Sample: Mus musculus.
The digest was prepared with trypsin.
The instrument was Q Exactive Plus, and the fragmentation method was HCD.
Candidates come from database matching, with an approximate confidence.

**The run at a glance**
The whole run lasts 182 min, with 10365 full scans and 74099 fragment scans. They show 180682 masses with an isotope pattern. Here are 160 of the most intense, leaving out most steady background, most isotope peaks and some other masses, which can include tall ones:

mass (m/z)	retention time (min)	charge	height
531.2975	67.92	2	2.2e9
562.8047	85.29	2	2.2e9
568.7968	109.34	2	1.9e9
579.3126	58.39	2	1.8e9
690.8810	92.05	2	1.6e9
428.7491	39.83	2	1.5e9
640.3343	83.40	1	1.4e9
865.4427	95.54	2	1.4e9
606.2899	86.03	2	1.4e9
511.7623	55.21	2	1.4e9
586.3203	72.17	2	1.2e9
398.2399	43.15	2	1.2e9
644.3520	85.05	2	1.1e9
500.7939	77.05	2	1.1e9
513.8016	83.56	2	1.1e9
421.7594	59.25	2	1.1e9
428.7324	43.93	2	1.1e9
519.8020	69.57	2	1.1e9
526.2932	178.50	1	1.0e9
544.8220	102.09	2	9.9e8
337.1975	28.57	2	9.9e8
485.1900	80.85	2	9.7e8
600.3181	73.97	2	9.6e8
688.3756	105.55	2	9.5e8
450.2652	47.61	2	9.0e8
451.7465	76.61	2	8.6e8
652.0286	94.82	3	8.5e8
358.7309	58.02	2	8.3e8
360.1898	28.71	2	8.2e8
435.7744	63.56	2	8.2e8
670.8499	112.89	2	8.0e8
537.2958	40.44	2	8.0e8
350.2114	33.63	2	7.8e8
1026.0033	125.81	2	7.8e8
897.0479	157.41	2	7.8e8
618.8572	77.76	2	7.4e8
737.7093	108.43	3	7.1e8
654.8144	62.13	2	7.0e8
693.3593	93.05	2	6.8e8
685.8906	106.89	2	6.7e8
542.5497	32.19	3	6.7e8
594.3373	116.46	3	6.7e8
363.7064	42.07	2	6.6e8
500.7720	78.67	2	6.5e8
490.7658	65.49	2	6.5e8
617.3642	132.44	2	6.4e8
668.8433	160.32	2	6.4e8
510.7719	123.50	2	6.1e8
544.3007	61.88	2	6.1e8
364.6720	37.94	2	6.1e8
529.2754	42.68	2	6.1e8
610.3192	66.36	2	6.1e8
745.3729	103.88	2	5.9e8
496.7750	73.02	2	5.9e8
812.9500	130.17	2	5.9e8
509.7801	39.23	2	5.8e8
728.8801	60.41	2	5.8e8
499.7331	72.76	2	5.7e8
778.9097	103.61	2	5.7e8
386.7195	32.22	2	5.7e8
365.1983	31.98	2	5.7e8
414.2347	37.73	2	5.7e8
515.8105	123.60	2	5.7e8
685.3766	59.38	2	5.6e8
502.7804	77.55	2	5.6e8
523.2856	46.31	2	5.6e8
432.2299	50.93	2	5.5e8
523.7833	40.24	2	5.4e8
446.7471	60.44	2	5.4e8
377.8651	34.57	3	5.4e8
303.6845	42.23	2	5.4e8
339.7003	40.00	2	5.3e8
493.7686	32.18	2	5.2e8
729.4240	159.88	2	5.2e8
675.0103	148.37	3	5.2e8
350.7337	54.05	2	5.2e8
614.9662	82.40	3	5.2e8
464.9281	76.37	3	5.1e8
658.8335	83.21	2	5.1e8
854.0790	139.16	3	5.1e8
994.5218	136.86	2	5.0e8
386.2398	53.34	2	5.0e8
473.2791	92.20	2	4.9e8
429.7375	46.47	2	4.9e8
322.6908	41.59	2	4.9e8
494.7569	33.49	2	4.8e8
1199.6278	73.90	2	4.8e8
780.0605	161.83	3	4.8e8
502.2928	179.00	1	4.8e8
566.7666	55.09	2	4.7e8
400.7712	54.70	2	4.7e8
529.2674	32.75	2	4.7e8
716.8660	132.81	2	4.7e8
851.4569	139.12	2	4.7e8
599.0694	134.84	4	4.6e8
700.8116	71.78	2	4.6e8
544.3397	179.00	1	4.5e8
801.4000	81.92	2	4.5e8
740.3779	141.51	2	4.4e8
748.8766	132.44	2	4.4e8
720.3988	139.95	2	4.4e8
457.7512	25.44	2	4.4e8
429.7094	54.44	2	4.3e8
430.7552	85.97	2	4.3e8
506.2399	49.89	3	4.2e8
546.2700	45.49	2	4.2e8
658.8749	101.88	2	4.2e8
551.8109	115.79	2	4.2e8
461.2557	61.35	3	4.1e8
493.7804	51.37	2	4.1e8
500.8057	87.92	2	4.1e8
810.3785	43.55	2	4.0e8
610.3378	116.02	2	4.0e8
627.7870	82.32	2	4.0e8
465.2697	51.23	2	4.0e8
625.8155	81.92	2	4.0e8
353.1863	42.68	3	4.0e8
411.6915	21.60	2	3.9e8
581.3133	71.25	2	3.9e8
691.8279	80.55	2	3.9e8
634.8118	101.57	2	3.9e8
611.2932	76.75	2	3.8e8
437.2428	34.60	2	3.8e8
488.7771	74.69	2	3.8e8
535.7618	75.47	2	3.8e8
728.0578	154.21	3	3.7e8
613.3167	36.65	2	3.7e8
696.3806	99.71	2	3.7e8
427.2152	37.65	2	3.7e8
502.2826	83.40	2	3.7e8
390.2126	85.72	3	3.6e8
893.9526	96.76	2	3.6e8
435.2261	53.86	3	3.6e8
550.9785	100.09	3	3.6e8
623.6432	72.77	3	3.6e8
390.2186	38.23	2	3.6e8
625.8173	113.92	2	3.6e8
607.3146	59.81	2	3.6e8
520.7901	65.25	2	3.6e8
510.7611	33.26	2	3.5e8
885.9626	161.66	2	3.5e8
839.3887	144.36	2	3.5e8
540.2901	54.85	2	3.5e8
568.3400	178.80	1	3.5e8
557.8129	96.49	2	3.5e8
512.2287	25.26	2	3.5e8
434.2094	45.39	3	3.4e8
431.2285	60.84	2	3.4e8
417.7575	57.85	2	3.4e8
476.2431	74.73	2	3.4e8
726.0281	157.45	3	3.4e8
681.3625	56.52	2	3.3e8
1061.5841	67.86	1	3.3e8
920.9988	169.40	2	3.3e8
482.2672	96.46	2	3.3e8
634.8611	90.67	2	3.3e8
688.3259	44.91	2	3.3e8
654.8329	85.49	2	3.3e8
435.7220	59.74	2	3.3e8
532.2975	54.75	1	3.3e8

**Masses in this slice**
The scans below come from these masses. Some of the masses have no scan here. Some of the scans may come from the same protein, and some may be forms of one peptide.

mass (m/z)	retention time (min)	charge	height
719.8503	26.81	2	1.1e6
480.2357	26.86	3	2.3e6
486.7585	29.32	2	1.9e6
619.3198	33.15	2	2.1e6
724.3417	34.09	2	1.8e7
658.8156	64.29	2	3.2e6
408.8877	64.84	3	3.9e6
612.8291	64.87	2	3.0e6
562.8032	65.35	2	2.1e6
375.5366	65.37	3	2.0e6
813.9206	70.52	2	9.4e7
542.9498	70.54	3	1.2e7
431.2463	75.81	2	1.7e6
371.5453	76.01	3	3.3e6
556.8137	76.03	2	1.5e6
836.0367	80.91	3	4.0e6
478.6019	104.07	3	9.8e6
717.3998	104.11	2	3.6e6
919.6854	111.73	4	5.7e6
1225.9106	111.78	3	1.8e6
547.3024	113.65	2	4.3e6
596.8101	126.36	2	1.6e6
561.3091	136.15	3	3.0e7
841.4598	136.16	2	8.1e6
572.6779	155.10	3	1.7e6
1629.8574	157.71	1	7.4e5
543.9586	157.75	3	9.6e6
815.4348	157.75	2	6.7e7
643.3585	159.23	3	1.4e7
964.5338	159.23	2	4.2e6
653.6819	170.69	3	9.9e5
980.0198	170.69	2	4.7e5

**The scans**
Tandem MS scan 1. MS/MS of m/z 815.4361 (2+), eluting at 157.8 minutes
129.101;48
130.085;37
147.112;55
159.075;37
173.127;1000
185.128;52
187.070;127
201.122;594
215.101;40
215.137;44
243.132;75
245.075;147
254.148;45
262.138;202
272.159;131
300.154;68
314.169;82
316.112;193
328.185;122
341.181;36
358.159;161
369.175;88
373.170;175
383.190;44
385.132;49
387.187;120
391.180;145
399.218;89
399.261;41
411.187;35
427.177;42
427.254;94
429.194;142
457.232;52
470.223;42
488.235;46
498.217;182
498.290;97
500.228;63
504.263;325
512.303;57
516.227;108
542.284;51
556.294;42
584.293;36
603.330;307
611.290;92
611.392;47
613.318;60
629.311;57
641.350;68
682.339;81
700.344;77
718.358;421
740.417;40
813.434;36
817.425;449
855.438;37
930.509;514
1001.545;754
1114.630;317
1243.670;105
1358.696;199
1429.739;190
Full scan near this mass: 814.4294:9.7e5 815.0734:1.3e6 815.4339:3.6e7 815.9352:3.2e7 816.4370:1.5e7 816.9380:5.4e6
Suggested sequence: SLADELALVDVLEDK (99%)
Annotation:
- y1-H2O, 129.101
- y1-NH3, 130.085
- y1, 147.112
- int. AD-CO, 159.075
- a2, 173.127
- int. LA, 185.128
- int. AD, 187.070
- b2, 201.122
- int. VD, 215.101
- int. EL-CO, 215.137
- int. EL, 243.132
- int. DE, 245.075
- b3-H2O, 254.148
- y2, 262.138
- b3, 272.159
- int. LAD, 300.154
- int. ELA, 314.169
- int. ADE, 316.112
- int. LVD, 328.185
- int. DEL, 358.159
- b4-H2O, 369.175
- y3-H2O, 373.170
- b4, 387.187
- y3, 391.180
- int. ELAL, 427.254
- int. LADE, 429.194
- a5, 488.235
- b5-H2O, 498.217
- y4, 504.263
- b5, 516.227
- y5, 603.330
- b6, 629.311
- b7-H2O, 682.339
- b7, 700.344
- y6, 718.358
- b8, 813.434
- y7, 817.425
- y8, 930.509
- y9, 1001.545
- y10, 1114.630
- y11, 1243.670
- y12, 1358.696
- y13, 1429.739

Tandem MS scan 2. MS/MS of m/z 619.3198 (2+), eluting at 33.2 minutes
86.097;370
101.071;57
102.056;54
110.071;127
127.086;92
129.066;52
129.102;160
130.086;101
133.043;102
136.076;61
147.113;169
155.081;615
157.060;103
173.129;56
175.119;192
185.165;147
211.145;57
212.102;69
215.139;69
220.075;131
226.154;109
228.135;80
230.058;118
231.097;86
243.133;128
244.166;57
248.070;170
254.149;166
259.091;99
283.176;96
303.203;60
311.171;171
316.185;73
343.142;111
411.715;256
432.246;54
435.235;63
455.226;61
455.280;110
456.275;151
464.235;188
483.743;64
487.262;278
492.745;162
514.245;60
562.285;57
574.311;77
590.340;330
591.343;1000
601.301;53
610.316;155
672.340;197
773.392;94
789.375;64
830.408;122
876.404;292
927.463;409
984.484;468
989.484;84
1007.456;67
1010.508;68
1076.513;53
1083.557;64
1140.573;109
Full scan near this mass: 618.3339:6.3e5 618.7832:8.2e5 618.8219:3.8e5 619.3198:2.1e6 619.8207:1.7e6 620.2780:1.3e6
Suggested sequence: PGVGPGTGQPTNR (99%)
Annotation:
- imm. Q, 101.071
- a2, 127.086
- b2, 155.081
- y1, 175.119
- int. GPG, 212.102
- a3, 226.154
- b3, 254.149
- a4, 283.176
- b4, 311.171
- y9-H2O^2, 455.226
- y9^2, 464.235
- y10-H2O^2, 483.743
- y4, 487.262
- y10^2, 492.745
- prec-H2O^2, 610.316
- y6, 672.340
- y7, 773.392
- y8, 830.408
- y9, 927.463
- y10, 984.484
- y11, 1083.557
- y12, 1140.573

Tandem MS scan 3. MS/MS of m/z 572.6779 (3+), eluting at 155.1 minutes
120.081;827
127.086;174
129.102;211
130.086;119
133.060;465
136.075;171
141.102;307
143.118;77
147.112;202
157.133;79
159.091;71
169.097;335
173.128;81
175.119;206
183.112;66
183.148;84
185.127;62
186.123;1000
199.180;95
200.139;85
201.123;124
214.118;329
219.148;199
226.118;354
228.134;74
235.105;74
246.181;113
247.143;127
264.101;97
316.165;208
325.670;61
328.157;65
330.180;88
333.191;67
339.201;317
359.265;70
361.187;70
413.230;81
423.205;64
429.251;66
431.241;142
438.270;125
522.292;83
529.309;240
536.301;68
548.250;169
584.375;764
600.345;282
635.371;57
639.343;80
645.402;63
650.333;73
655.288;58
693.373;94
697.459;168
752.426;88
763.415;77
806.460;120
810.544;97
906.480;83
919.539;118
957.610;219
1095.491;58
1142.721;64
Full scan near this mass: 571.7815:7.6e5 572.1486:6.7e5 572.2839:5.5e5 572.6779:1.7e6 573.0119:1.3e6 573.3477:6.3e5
Suggested sequence: NVNVFK[+57.0215]FIIPQIVK (90%)
Annotation:
- imm. F, 120.081
- y1-H2O, 129.102
- y1-NH3, 130.086
- y1, 147.112
- a2, 186.123
- b2, 214.118
- y2, 246.181
- b3, 328.157
- int. IPQ, 339.201
- y3, 359.265
- int. NVF, 361.187
- int. PQIV, 438.270
- y5, 584.375
- y10^2, 645.402
- y6, 697.459
- y7, 810.544
- b7, 906.480
- y8, 957.610
- y9, 1142.721

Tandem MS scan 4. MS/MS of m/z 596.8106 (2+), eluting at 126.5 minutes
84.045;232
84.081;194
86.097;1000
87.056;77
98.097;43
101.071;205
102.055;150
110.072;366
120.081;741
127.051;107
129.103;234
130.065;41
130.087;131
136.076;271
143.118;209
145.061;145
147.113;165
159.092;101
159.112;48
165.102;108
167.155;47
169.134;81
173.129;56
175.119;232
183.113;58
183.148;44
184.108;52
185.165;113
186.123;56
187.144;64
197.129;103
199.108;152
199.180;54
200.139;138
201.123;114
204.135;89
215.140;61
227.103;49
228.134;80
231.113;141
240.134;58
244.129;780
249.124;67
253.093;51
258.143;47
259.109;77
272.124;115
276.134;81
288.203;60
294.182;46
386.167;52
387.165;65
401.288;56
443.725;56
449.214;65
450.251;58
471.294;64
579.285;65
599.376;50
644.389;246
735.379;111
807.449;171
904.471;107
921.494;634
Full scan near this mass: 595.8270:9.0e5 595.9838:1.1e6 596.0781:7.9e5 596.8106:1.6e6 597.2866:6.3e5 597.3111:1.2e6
Suggested sequence: [+57.0215]-DVNYGWLIR (60%); D[+57.0215]VNYGWLIR (10%)
Annotation for the first candidate:
- imm. L/I, 86.097
- imm. N, 87.056
- imm. Y, 136.076
- a1, 145.061
- imm. W, 159.092
- y1, 175.119
- a2, 244.129
- b2, 272.124
- y2, 288.203
- b3, 386.167
- y3, 401.288
- y5, 644.389
- y6, 807.449
- y7-NH3, 904.471
- y7, 921.494

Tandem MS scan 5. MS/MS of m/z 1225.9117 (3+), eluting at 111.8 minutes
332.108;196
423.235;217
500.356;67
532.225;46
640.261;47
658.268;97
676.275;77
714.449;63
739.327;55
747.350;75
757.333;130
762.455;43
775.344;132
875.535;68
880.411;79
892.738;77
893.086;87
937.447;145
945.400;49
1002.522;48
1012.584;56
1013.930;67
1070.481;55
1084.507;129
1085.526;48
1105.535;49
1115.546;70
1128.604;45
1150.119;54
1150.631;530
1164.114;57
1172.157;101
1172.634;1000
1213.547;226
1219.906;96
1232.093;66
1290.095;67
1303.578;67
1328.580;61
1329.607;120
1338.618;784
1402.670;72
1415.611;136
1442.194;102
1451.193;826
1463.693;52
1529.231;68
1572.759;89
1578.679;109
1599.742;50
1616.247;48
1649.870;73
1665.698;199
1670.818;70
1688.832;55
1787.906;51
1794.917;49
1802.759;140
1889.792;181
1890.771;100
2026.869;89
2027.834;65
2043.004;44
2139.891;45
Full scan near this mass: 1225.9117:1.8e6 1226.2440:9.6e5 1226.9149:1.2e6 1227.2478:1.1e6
Suggested sequence: SEDLSSGVPKPPAASILHSHSYSDEFGPSGTDFTR (99%)
Annotation:
- b3, 332.108
- y3, 423.235
- b5, 532.225
- b7-H2O, 658.268
- b7, 676.275
- a8, 747.350
- b8-H2O, 757.333
- b8, 775.344
- y8, 880.411
- y9, 937.447
- y17^2, 945.400
- y18^2, 1013.930
- y19^2, 1070.481
- y10, 1084.507
- y32^3, 1115.546
- y11, 1213.547
- prec-H2O^3, 1219.906
- b24^2, 1232.093
- y24^2, 1290.095
- y12, 1328.580
- y25-H2O^2, 1329.607
- y25^2, 1338.618
- y26^2, 1402.670
- y13, 1415.611
- y27-H2O^2, 1442.194
- y27^2, 1451.193
- y29^2, 1529.231
- y30^2, 1572.759
- y14, 1578.679
- y31^2, 1616.247
- b17, 1649.870
- y15, 1665.698
- y16, 1802.759
- y17, 1889.792
- y18, 2026.869

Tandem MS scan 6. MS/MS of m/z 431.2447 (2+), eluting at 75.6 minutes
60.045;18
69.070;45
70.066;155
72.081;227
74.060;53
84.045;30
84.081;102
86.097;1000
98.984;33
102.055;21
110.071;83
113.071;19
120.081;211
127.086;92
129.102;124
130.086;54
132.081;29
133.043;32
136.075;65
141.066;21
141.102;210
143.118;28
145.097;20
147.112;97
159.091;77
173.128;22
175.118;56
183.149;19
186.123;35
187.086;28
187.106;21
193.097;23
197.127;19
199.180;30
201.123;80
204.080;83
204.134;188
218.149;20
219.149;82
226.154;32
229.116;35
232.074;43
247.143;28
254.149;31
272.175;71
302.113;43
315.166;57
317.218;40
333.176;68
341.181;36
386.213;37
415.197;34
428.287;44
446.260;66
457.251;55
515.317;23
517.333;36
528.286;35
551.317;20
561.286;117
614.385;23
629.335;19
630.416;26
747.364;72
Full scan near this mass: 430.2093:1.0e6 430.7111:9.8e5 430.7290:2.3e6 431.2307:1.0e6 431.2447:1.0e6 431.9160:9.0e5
Suggested sequence: C[+57.0215]AISILGK (80%)
Annotation:
- imm. S, 60.045
- imm. K-NH3, 84.081
- imm. L/I, 86.097
- y1-H2O, 129.102
- y1-NH3, 130.086
- a1, 133.043
- y1, 147.112
- y2-H2O, 186.123
- y2-NH3, 187.106
- a2, 204.080
- y2, 204.134
- b2, 232.074
- y3, 317.218
- y5, 517.333
- y6, 630.416

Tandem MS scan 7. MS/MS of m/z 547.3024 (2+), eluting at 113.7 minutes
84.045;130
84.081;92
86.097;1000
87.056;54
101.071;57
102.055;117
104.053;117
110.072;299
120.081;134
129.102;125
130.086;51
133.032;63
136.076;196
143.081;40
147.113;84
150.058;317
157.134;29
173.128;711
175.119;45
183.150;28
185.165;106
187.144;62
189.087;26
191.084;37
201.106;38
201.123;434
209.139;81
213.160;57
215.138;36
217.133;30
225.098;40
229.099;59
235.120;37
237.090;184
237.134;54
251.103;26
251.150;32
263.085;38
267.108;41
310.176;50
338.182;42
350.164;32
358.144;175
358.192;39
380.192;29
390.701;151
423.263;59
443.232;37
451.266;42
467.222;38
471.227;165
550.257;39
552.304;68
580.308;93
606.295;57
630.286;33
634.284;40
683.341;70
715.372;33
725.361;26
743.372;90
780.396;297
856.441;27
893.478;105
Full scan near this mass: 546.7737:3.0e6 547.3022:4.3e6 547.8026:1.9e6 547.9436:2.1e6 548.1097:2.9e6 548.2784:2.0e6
Suggested sequence: SILPMELYK (99%)
Annotation:
- imm. E-H2O, 84.045
- imm. K-NH3, 84.081
- imm. L/I, 86.097
- imm. E, 102.055
- imm. M, 104.053
- y1-H2O, 129.102
- y1-NH3, 130.086
- imm. Y, 136.076
- y1, 147.113
- a2, 173.128
- int. PM-CO, 201.106
- b2, 201.123
- int. PM, 229.099
- y2, 310.176
- int. PME, 358.144
- y6^2, 390.701
- y3, 423.263
- int. LPME, 471.227
- y4, 552.304
- y5, 683.341
- y6, 780.396
- y7, 893.478

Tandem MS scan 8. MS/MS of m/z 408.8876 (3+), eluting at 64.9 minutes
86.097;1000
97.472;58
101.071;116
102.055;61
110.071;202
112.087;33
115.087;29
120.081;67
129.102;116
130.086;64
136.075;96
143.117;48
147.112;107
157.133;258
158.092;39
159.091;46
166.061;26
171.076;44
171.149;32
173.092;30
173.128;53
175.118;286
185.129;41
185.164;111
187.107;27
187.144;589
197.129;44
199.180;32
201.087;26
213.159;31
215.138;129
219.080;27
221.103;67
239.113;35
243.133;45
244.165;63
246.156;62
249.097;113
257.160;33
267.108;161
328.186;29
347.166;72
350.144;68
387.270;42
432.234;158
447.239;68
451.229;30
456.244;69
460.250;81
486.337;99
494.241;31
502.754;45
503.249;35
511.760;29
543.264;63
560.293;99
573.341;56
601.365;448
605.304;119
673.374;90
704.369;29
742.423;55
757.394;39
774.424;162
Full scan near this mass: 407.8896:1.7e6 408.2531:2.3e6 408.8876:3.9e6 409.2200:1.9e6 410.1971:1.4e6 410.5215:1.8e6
Suggested sequence: AIEHTLQWAR (98%)
Annotation:
- imm. L/I, 86.097
- imm. Q, 101.071
- imm. E, 102.055
- imm. H, 110.071
- imm. R-NH3, 112.087
- a2, 157.133
- y1-NH3, 158.092
- imm. W, 159.091
- y1, 175.118
- b2, 185.129
- int. TL-CO, 187.144
- int. TL-H2O, 197.129
- int. TL, 215.138
- int. HT-H2O, 221.103
- int. HT, 239.113
- int. IE, 243.133
- y2, 246.156
- int. EH-H2O, 249.097
- int. EH, 267.108
- y3, 432.234
- y7-H2O^2, 447.239
- b4, 451.229
- y7^2, 456.244
- y8-H2O^2, 511.760
- y4-NH3, 543.264
- y4, 560.293
- y5, 673.374
- y6-NH3, 757.394
- y6, 774.424

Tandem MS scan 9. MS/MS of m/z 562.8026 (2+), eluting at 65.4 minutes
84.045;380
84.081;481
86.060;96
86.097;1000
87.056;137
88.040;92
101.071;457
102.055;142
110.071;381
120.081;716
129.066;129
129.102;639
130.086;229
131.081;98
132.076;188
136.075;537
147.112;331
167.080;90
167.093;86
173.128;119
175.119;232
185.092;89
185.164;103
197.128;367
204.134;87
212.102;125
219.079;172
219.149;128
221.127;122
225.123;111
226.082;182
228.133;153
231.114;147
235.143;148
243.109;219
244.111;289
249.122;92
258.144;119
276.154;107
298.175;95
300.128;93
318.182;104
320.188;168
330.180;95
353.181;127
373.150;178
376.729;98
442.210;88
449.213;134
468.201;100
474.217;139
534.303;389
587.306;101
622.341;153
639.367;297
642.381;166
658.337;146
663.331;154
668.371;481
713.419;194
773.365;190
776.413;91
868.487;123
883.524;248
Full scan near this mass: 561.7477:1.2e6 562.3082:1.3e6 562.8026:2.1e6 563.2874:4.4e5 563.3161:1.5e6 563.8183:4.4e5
Suggested sequence: GWELPGGRPR (90%)
Annotation:
- imm. E-H2O, 84.045
- imm. L/I, 86.097
- imm. E, 102.055
- y1, 175.119
- b2, 244.111
- y6^2, 320.188
- b3, 373.150
- y7^2, 376.729
- y6-NH3, 622.341
- y6, 639.367
Likely co-fragmented peptide: NQGLAGPELVK (2+, m/z 563.32): y1 147.112, b2 243.109, b3 300.128, y6 642.381, y7 713.419, y9 883.524

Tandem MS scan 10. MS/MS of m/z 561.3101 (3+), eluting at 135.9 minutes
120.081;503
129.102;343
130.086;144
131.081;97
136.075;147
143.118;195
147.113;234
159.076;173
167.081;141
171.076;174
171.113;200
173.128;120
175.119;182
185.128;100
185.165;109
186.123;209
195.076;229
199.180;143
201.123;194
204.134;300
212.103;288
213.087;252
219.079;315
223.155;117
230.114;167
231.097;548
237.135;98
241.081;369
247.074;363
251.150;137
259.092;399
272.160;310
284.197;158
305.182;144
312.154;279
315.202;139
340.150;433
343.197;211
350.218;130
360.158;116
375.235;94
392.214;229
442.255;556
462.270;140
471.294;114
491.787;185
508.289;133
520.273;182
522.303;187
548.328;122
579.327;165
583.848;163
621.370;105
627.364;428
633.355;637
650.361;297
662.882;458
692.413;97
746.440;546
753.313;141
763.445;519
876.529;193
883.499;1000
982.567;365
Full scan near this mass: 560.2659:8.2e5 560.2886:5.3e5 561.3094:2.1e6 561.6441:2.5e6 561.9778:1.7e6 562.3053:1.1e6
Suggested sequence: EEVASALVHILQSTGK (99%)
Annotation:
- y1-H2O, 129.102
- y1-NH3, 130.086
- int. AS-CO, 131.081
- int. VA-CO, 143.118
- y1, 147.113
- int. AS, 159.076
- int. VA, 171.113
- int. AL, 185.128
- y2-H2O, 186.123
- y2, 204.134
- int. ASA-H2O, 212.103
- int. HI-CO, 223.155
- int. ASA, 230.114
- a2, 231.097
- int. VH, 237.135
- b2-H2O, 241.081
- int. HI, 251.150
- b2, 259.092
- int. SAL, 272.160
- int. ALV, 284.197
- y3, 305.182
- b3-H2O, 340.150
- int. ASAL, 343.197
- int. LVH, 350.218
- y4, 392.214
- y8^2, 442.255
- y9^2, 491.787
- y5, 520.273
- y10^2, 548.328
- y11^2, 583.848
- y12^2, 627.364
- y6, 633.355
- y13^2, 662.882
- y7, 746.440
- y8, 883.499
- y9, 982.567

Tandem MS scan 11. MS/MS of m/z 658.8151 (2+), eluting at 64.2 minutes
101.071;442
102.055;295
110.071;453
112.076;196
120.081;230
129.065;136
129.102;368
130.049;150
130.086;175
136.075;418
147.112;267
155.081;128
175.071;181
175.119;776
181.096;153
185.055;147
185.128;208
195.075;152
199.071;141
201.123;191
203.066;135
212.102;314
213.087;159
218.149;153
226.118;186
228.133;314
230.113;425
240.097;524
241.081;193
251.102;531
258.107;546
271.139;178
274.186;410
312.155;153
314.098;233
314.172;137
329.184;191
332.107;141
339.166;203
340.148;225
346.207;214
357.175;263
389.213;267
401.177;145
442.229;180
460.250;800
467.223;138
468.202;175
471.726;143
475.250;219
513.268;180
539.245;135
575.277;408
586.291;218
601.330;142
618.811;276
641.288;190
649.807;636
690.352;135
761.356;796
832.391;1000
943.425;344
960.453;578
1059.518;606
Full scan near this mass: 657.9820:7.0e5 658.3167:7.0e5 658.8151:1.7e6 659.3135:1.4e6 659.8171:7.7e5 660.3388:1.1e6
Suggested sequence: QEVQAWDGEVR (99%)
Annotation:
- a1, 101.071
- imm. E, 102.055
- y1, 175.119
- int. VQ, 228.133
- a2, 230.113
- b2-H2O, 240.097
- b2-NH3, 241.081
- b2, 258.107
- y2, 274.186
- a3, 329.184
- b3-H2O, 339.166
- b3-NH3, 340.148
- b3, 357.175
- y4, 460.250
- b4-H2O, 467.223
- y8-H2O^2, 471.726
- b5-NH3, 539.245
- y5, 575.277
- prec-H2O^2, 649.807
- y6, 761.356
- y7, 832.391
- y8-NH3, 943.425
- y8, 960.453
- y9, 1059.518

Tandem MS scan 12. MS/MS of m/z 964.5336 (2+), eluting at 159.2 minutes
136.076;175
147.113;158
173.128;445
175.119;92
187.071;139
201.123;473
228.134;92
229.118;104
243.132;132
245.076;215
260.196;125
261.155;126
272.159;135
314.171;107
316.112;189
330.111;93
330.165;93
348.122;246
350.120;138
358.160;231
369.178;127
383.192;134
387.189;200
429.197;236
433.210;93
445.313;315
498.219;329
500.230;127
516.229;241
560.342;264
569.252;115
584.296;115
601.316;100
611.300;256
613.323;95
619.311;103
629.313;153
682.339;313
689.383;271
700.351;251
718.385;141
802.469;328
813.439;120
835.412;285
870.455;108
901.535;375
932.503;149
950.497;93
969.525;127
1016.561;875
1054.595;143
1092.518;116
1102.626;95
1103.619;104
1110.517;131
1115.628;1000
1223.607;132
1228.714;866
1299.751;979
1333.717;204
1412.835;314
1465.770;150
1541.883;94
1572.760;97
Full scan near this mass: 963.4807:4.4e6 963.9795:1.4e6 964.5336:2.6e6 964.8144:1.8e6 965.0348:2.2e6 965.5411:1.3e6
Relative to scan 1, the neutral mass is about 298.19 Da heavier. The peaks in common include that scan's b2, b3, b4, b5, b6, b7, b8 and y1. Moved by the same mass: that scan's y2 to 560.342 (y4 here), y3 to 689.383 (y5 here), y4 to 802.469 (y6 here), y5 to 901.535 (y7 here), y6 to 1016.561 (y8 here).
Suggested sequence: SLADELALVDVLEDK[+57.0215]LK (90%)
Annotation:
- y1, 147.113
- a2, 173.128
- int. AD, 187.071
- b2, 201.123
- int. EL, 243.132
- int. DE, 245.076
- y2, 260.196
- b3, 272.159
- int. ELA, 314.171
- int. ADE, 316.112
- int. DEL, 358.160
- b4-H2O, 369.178
- b4, 387.189
- int. LADE, 429.197
- y3, 445.313
- b5-H2O, 498.219
- b5, 516.229
- y4, 560.342
- a6, 601.316
- b6-H2O, 611.300
- b6, 629.313
- b7-H2O, 682.339
- y5, 689.383
- b7, 700.351
- y6, 802.469
- b8, 813.439
- y7, 901.535
- y8, 1016.561
- y9, 1115.628
- y10, 1228.714
- y11, 1299.751
- y12, 1412.835
- y13, 1541.883

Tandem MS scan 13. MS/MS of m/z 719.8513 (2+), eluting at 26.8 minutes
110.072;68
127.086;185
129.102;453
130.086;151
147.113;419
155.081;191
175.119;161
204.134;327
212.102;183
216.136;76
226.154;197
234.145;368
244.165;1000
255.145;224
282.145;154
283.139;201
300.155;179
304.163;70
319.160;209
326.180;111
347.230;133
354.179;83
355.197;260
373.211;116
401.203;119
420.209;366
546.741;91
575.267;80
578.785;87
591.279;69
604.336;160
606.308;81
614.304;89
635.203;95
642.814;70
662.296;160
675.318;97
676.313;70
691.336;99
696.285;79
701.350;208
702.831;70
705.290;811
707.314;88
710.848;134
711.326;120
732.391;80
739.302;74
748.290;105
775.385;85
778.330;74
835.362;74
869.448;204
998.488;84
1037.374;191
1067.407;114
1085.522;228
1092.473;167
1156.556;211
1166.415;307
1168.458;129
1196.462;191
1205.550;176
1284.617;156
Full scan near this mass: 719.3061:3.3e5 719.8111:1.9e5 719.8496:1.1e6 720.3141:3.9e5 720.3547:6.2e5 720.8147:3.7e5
Suggested sequence: GPGAASEHQQEISK (99%)
Annotation:
- imm. H, 110.072
- a2, 127.086
- y1-H2O, 129.102
- y1-NH3, 130.086
- y1, 147.113
- b2, 155.081
- b3, 212.102
- y2-H2O, 216.136
- y2, 234.145
- a4, 255.145
- b4, 283.139
- a5, 326.180
- y3, 347.230
- b5, 354.179
- b11^2, 546.741
- y10^2, 578.785
- y5, 604.336
- y11^2, 614.304
- y12^2, 642.814
- y13^2, 691.336
- b8, 707.314
- prec-H2O^2, 710.848
- prec-NH3^2, 711.326
- y6, 732.391
- b9, 835.362
- y7, 869.448
- y8, 998.488
- y9, 1085.522
- b11, 1092.473
- y10, 1156.556
- b12, 1205.550
- y12, 1284.617

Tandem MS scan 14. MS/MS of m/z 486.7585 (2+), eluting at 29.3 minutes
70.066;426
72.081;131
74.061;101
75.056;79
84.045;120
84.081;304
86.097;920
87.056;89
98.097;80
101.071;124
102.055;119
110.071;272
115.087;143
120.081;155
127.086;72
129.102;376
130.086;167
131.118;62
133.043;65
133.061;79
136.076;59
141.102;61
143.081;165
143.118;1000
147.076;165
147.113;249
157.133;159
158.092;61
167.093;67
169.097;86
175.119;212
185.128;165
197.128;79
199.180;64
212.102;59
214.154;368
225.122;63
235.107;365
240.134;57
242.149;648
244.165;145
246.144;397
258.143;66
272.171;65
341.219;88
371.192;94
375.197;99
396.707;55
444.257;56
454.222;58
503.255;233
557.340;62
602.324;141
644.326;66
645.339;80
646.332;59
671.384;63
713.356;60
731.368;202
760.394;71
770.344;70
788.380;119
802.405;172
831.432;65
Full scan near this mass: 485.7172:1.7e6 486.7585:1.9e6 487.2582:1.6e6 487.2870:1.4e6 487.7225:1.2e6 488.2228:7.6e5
Suggested sequence: [+57.0215]-IAEVGAGGNK (80%)
Annotation:
- imm. V, 72.081
- imm. E-H2O, 84.045
- imm. K-NH3, 84.081
- imm. L/I, 86.097
- imm. N, 87.056
- imm. E, 102.055
- y1-H2O, 129.102
- y1-NH3, 130.086
- a1, 143.118
- y1, 147.113
- a2, 214.154
- b2, 242.149
- b3, 371.192
- y4, 375.197
- y6, 503.255
- y7, 602.324
- y8-H2O, 713.356
- y8, 731.368
- y9, 802.405

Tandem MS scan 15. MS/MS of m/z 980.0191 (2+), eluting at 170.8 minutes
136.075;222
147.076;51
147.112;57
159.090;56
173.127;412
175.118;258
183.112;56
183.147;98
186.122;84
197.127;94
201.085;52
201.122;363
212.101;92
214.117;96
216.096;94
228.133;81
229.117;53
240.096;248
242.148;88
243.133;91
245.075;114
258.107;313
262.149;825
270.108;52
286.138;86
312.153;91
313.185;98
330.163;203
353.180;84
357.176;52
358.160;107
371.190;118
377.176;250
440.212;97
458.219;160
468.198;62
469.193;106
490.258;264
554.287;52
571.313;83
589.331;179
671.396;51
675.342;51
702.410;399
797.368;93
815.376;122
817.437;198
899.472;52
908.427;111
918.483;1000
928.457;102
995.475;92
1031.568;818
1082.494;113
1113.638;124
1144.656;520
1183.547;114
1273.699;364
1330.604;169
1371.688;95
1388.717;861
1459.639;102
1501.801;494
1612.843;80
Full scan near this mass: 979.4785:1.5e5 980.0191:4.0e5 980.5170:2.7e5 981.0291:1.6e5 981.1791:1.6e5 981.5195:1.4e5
Suggested sequence: SLEQLDELITDLVIDSR (99%)
Annotation:
- a2, 173.127
- y1, 175.118
- b2-H2O, 183.112
- b2, 201.122
- int. LD, 229.117
- int. EQ-H2O, 240.096
- int. QL, 242.148
- int. LE, 243.133
- int. DE, 245.075
- int. EQ, 258.107
- y2, 262.149
- b3-H2O, 312.153
- b3, 330.163
- int. LEQ-H2O, 353.180
- int. QLD, 357.176
- int. LDE, 358.160
- int. LEQ, 371.190
- y3, 377.176
- b4-H2O, 440.212
- b4, 458.219
- y4, 490.258
- y5, 589.331
- y6, 702.410
- b7-H2O, 797.368
- b7, 815.376
- y7, 817.437
- y8, 918.483
- b8, 928.457
- y9, 1031.568
- y10, 1144.656
- y11, 1273.699
- y12-NH3, 1371.688
- y12, 1388.717
- y13, 1501.801
- y14-NH3, 1612.843

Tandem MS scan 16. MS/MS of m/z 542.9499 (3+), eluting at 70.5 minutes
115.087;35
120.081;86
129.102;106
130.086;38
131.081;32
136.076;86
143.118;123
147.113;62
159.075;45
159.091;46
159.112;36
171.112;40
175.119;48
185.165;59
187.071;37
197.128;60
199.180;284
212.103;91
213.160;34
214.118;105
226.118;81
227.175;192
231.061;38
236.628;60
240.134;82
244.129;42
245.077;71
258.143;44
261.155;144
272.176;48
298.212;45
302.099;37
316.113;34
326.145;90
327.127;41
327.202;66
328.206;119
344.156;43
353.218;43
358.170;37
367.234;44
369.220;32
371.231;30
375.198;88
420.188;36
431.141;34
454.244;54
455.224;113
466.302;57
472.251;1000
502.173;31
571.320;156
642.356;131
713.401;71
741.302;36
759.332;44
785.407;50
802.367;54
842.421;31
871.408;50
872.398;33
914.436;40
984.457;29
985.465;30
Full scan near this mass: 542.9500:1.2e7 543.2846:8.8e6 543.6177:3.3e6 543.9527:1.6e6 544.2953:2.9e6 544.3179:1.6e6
Suggested sequence: LIASVADDEAAVPNNK (99%)
Annotation:
- y1-H2O, 129.102
- y1-NH3, 130.086
- y2^2, 131.081
- int. VA-CO, 143.118
- y1, 147.113
- int. AS, 159.075
- int. VA, 171.112
- int. AD, 187.071
- int. VP, 197.128
- a2, 199.180
- int. PN, 212.103
- b2, 227.175
- int. DD, 231.061
- y4^2, 236.628
- int. ASV-H2O, 240.134
- y2-NH3, 244.129
- int. DE, 245.077
- int. ASV, 258.143
- y2, 261.155
- b3, 298.212
- int. ADD, 302.099
- int. DEA, 316.113
- int. PNN, 326.145
- y3-NH3, 358.170
- b4-H2O, 367.234
- int. IASV, 371.231
- y3, 375.198
- int. ADDE, 431.141
- y4-NH3, 455.224
- b5-H2O, 466.302
- y4, 472.251
- y5, 571.320
- y6, 642.356
- b8, 785.407
- b9, 914.436

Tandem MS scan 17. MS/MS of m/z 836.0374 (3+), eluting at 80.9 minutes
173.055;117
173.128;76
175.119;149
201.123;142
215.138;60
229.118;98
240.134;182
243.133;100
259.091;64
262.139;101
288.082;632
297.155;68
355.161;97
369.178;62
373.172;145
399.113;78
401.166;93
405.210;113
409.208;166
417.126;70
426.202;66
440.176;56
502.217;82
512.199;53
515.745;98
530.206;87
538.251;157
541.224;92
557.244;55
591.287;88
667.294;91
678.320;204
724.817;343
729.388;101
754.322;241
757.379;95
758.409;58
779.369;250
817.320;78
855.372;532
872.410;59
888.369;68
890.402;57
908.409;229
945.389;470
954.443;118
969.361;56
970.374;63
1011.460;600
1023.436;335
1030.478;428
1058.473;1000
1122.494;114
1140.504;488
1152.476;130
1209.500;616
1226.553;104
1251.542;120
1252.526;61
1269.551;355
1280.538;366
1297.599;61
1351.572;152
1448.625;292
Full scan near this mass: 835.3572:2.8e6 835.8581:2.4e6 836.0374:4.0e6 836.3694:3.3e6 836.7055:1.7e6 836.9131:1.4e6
Suggested sequence: AN[+0.9840]DTREEAGLPAAGEDETSWTER (95%)
Annotation:
- y1, 175.119
- int. PAA, 240.134
- int. EE, 259.091
- int. PAAG, 297.155
- y3, 405.210
- int. PAAGED, 541.224
- y4, 591.287
- y5, 678.320
- y13^2, 724.817
- y6, 779.369
- b17-H2O^2, 855.372
- b8, 888.369
- y7-H2O, 890.402
- y7, 908.409
- b9, 945.389
- y8, 1023.436
- a10, 1030.478
- b10, 1058.473
- y9, 1152.476
- y10, 1209.500
- b12, 1226.553
- y11, 1280.538
- b13, 1297.599
- y12, 1351.572
- y13, 1448.625

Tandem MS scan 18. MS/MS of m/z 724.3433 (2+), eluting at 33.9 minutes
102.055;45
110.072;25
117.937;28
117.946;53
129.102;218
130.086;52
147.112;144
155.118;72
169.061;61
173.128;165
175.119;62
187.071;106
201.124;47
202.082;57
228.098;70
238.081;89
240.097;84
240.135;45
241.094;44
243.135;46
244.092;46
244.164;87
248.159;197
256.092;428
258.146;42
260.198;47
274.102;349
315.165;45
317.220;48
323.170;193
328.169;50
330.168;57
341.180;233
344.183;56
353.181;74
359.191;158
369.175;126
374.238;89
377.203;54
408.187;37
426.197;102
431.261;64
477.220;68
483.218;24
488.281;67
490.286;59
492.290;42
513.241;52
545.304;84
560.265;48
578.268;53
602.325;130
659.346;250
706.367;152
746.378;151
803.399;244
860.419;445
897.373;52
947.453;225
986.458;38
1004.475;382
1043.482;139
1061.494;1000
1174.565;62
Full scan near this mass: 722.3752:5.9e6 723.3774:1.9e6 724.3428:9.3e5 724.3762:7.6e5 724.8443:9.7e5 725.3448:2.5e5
Suggested sequence: EGSIGGSGGSGGGGGGGLK (99%)
Annotation:
- a1, 102.055
- y1-H2O, 129.102
- y1-NH3, 130.086
- y1, 147.112
- b2-H2O, 169.061
- int. SI-CO, 173.128
- b2, 187.071
- int. SI, 201.124
- int. GGS, 202.082
- int. GSI-H2O, 240.135
- b3-H2O, 256.092
- int. GSI, 258.146
- y2, 260.198
- b3, 274.102
- int. GSIG, 315.165
- y3, 317.220
- b4-H2O, 369.175
- y4, 374.238
- b5-H2O, 426.197
- y5, 431.261
- b6-H2O, 483.218
- y6, 488.281
- y7, 545.304
- y8, 602.325
- y9, 659.346
- y10, 746.378
- y11, 803.399
- y12, 860.419
- y13, 947.453
- y14-H2O, 986.458
- y14, 1004.475
- y15-H2O, 1043.482
- y15, 1061.494

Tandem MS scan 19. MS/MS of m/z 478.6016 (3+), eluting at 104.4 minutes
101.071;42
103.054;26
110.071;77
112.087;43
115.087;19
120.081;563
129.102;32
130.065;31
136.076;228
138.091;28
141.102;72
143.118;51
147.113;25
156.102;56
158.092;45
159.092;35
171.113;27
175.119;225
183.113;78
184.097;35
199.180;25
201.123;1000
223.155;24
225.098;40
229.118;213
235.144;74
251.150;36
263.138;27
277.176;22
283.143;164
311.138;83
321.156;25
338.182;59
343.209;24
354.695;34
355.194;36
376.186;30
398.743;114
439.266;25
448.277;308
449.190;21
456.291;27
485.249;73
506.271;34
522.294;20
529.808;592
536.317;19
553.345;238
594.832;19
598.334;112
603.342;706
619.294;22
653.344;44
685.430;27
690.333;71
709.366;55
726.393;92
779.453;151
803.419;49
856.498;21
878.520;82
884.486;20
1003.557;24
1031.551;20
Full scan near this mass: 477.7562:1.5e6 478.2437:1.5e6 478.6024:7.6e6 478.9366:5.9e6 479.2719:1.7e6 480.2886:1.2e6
Suggested sequence: DLFYVSRPPLAR (99%)
Annotation:
- imm. R-NH3, 112.087
- imm. F, 120.081
- imm. Y, 136.076
- y1-NH3, 158.092
- y1, 175.119
- a2, 201.123
- b2, 229.118
- int. YV-CO, 235.144
- int. YV, 263.138
- y5^2, 277.176
- int. FY-CO, 283.143
- int. FY, 311.138
- int. VSR, 343.209
- b3, 376.186
- y7^2, 398.743
- y4-NH3, 439.266
- y8^2, 448.277
- y4, 456.291
- int. YVSR, 506.271
- y9^2, 529.808
- y5-NH3, 536.317
- y5, 553.345
- y10^2, 603.342
- y7-NH3, 779.453
- y8-NH3, 878.520

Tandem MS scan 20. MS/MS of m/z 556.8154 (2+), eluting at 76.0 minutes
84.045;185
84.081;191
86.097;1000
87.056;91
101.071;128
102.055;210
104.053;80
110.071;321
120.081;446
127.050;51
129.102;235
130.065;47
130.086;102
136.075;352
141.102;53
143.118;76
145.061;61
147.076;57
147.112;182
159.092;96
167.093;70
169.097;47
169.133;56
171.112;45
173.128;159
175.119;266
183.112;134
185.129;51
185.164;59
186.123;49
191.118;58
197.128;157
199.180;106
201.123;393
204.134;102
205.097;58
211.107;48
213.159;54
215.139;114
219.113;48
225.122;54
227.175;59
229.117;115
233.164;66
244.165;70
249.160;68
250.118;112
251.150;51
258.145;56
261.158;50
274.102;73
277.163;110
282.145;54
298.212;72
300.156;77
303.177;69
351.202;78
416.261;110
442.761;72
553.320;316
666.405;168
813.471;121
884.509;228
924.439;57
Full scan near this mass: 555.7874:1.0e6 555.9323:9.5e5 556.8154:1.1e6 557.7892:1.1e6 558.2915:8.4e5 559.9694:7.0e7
Suggested sequence: EVAFIHIQR (99%)
Annotation:
- imm. E-H2O, 84.045
- imm. L/I, 86.097
- imm. Q, 101.071
- a1, 102.055
- imm. H, 110.071
- imm. F, 120.081
- int. VA-CO, 143.118
- int. VA, 171.112
- y1, 175.119
- int. AF-CO, 191.118
- a2, 201.123
- b2-H2O, 211.107
- int. AF, 219.113
- b2, 229.117
- int. FI-CO, 233.164
- int. IH, 251.150
- int. FI, 261.158
- y4^2, 277.163
- b3-H2O, 282.145
- b3, 300.156
- y2, 303.177
- y3, 416.261
- y7^2, 442.761
- y4, 553.320
- y5, 666.405
- y6, 813.471
- y7, 884.509

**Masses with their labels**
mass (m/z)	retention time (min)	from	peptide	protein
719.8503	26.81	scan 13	GPGAASEHQQEISK	Cdc42bpb
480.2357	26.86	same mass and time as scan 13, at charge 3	GPGAASEHQQEISK	Cdc42bpb
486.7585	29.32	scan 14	[+57.0215]-IAEVGAGGNK (uncertain)	Pura, if the peptide is right
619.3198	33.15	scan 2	PGVGPGTGQPTNR	Cspg5
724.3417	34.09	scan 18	EGSIGGSGGSGGGGGGGLK	Syngap1
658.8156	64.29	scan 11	QEVQAWDGEVR	Usp5
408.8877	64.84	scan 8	AIEHTLQWAR	Uba1 (or a close relative)
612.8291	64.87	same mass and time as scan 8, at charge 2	AIEHTLQWAR	Uba1 (or a close relative)
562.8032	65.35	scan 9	GWELPGGRPR	Ajm1
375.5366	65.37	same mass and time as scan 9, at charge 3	GWELPGGRPR	Ajm1
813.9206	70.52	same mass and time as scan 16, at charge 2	LIASVADDEAAVPNNK	Ldhb
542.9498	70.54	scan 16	LIASVADDEAAVPNNK	Ldhb
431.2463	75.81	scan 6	C[+57.0215]AISILGK (uncertain)	Ldhb, if the peptide is right
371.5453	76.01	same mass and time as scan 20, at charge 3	EVAFIHIQR	Ajm1
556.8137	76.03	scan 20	EVAFIHIQR	Ajm1
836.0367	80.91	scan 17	AN[+0.9840]DTREEAGLPAAGEDETSWTER	Cspg5
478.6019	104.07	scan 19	DLFYVSRPPLAR	Syngap1
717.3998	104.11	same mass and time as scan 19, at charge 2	DLFYVSRPPLAR	Syngap1
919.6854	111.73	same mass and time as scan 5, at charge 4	SEDLSSGVPKPPAASILHSHSYSDEFGPSGTDFTR	Syngap1
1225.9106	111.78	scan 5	SEDLSSGVPKPPAASILHSHSYSDEFGPSGTDFTR	Syngap1
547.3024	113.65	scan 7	SILPMELYK	Syngap1
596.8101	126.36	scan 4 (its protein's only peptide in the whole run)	[+57.0215]-DVNYGWLIR (uncertain)	Mt-Cyb, if the peptide is right (rests on one peptide)
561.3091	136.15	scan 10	EEVASALVHILQSTGK	Syngap1
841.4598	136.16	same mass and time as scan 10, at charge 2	EEVASALVHILQSTGK	Syngap1
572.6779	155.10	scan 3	NVNVFK[+57.0215]FIIPQIVK	Ldhb
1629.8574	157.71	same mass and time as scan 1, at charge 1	SLADELALVDVLEDK	Ldhb
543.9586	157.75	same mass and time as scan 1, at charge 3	SLADELALVDVLEDK	Ldhb
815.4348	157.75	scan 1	SLADELALVDVLEDK	Ldhb
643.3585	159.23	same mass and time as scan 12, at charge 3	SLADELALVDVLEDK[+57.0215]LK	Ldhb
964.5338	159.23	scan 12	SLADELALVDVLEDK[+57.0215]LK	Ldhb
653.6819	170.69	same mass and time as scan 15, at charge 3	SLEQLDELITDLVIDSR	Ajm1
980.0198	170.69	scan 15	SLEQLDELITDLVIDSR	Ajm1

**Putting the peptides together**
- Scans 1, 3, 12 and 16: 4 peptides of L-lactate dehydrogenase B chain (Ldhb, P16125). These scans cover residues 8-23, 44-60 and 114-127 of its 334 residues. Scan 6 may belong here too.
- Scans 2 and 17: 2 peptides of Chondroitin sulfate proteoglycan 5 (Cspg5, Q71M36). These scans cover residues 56-78 and 307-319 of its 566 residues.
- Scans 5, 7, 10, 18 and 19: 5 peptides of Ras/Rap GTPase-activating protein SynGAP (Syngap1, F6SEU4). These scans cover residues 410-418, 445-460, 804-815, 985-1019 and 1109-1127 of its 1340 residues.
- Scans 9, 15 and 20: 3 peptides of Apical junction component 1 homolog (Ajm1, A2AJA9). These scans cover residues 550-559, 576-592 and 894-902 of its 974 residues.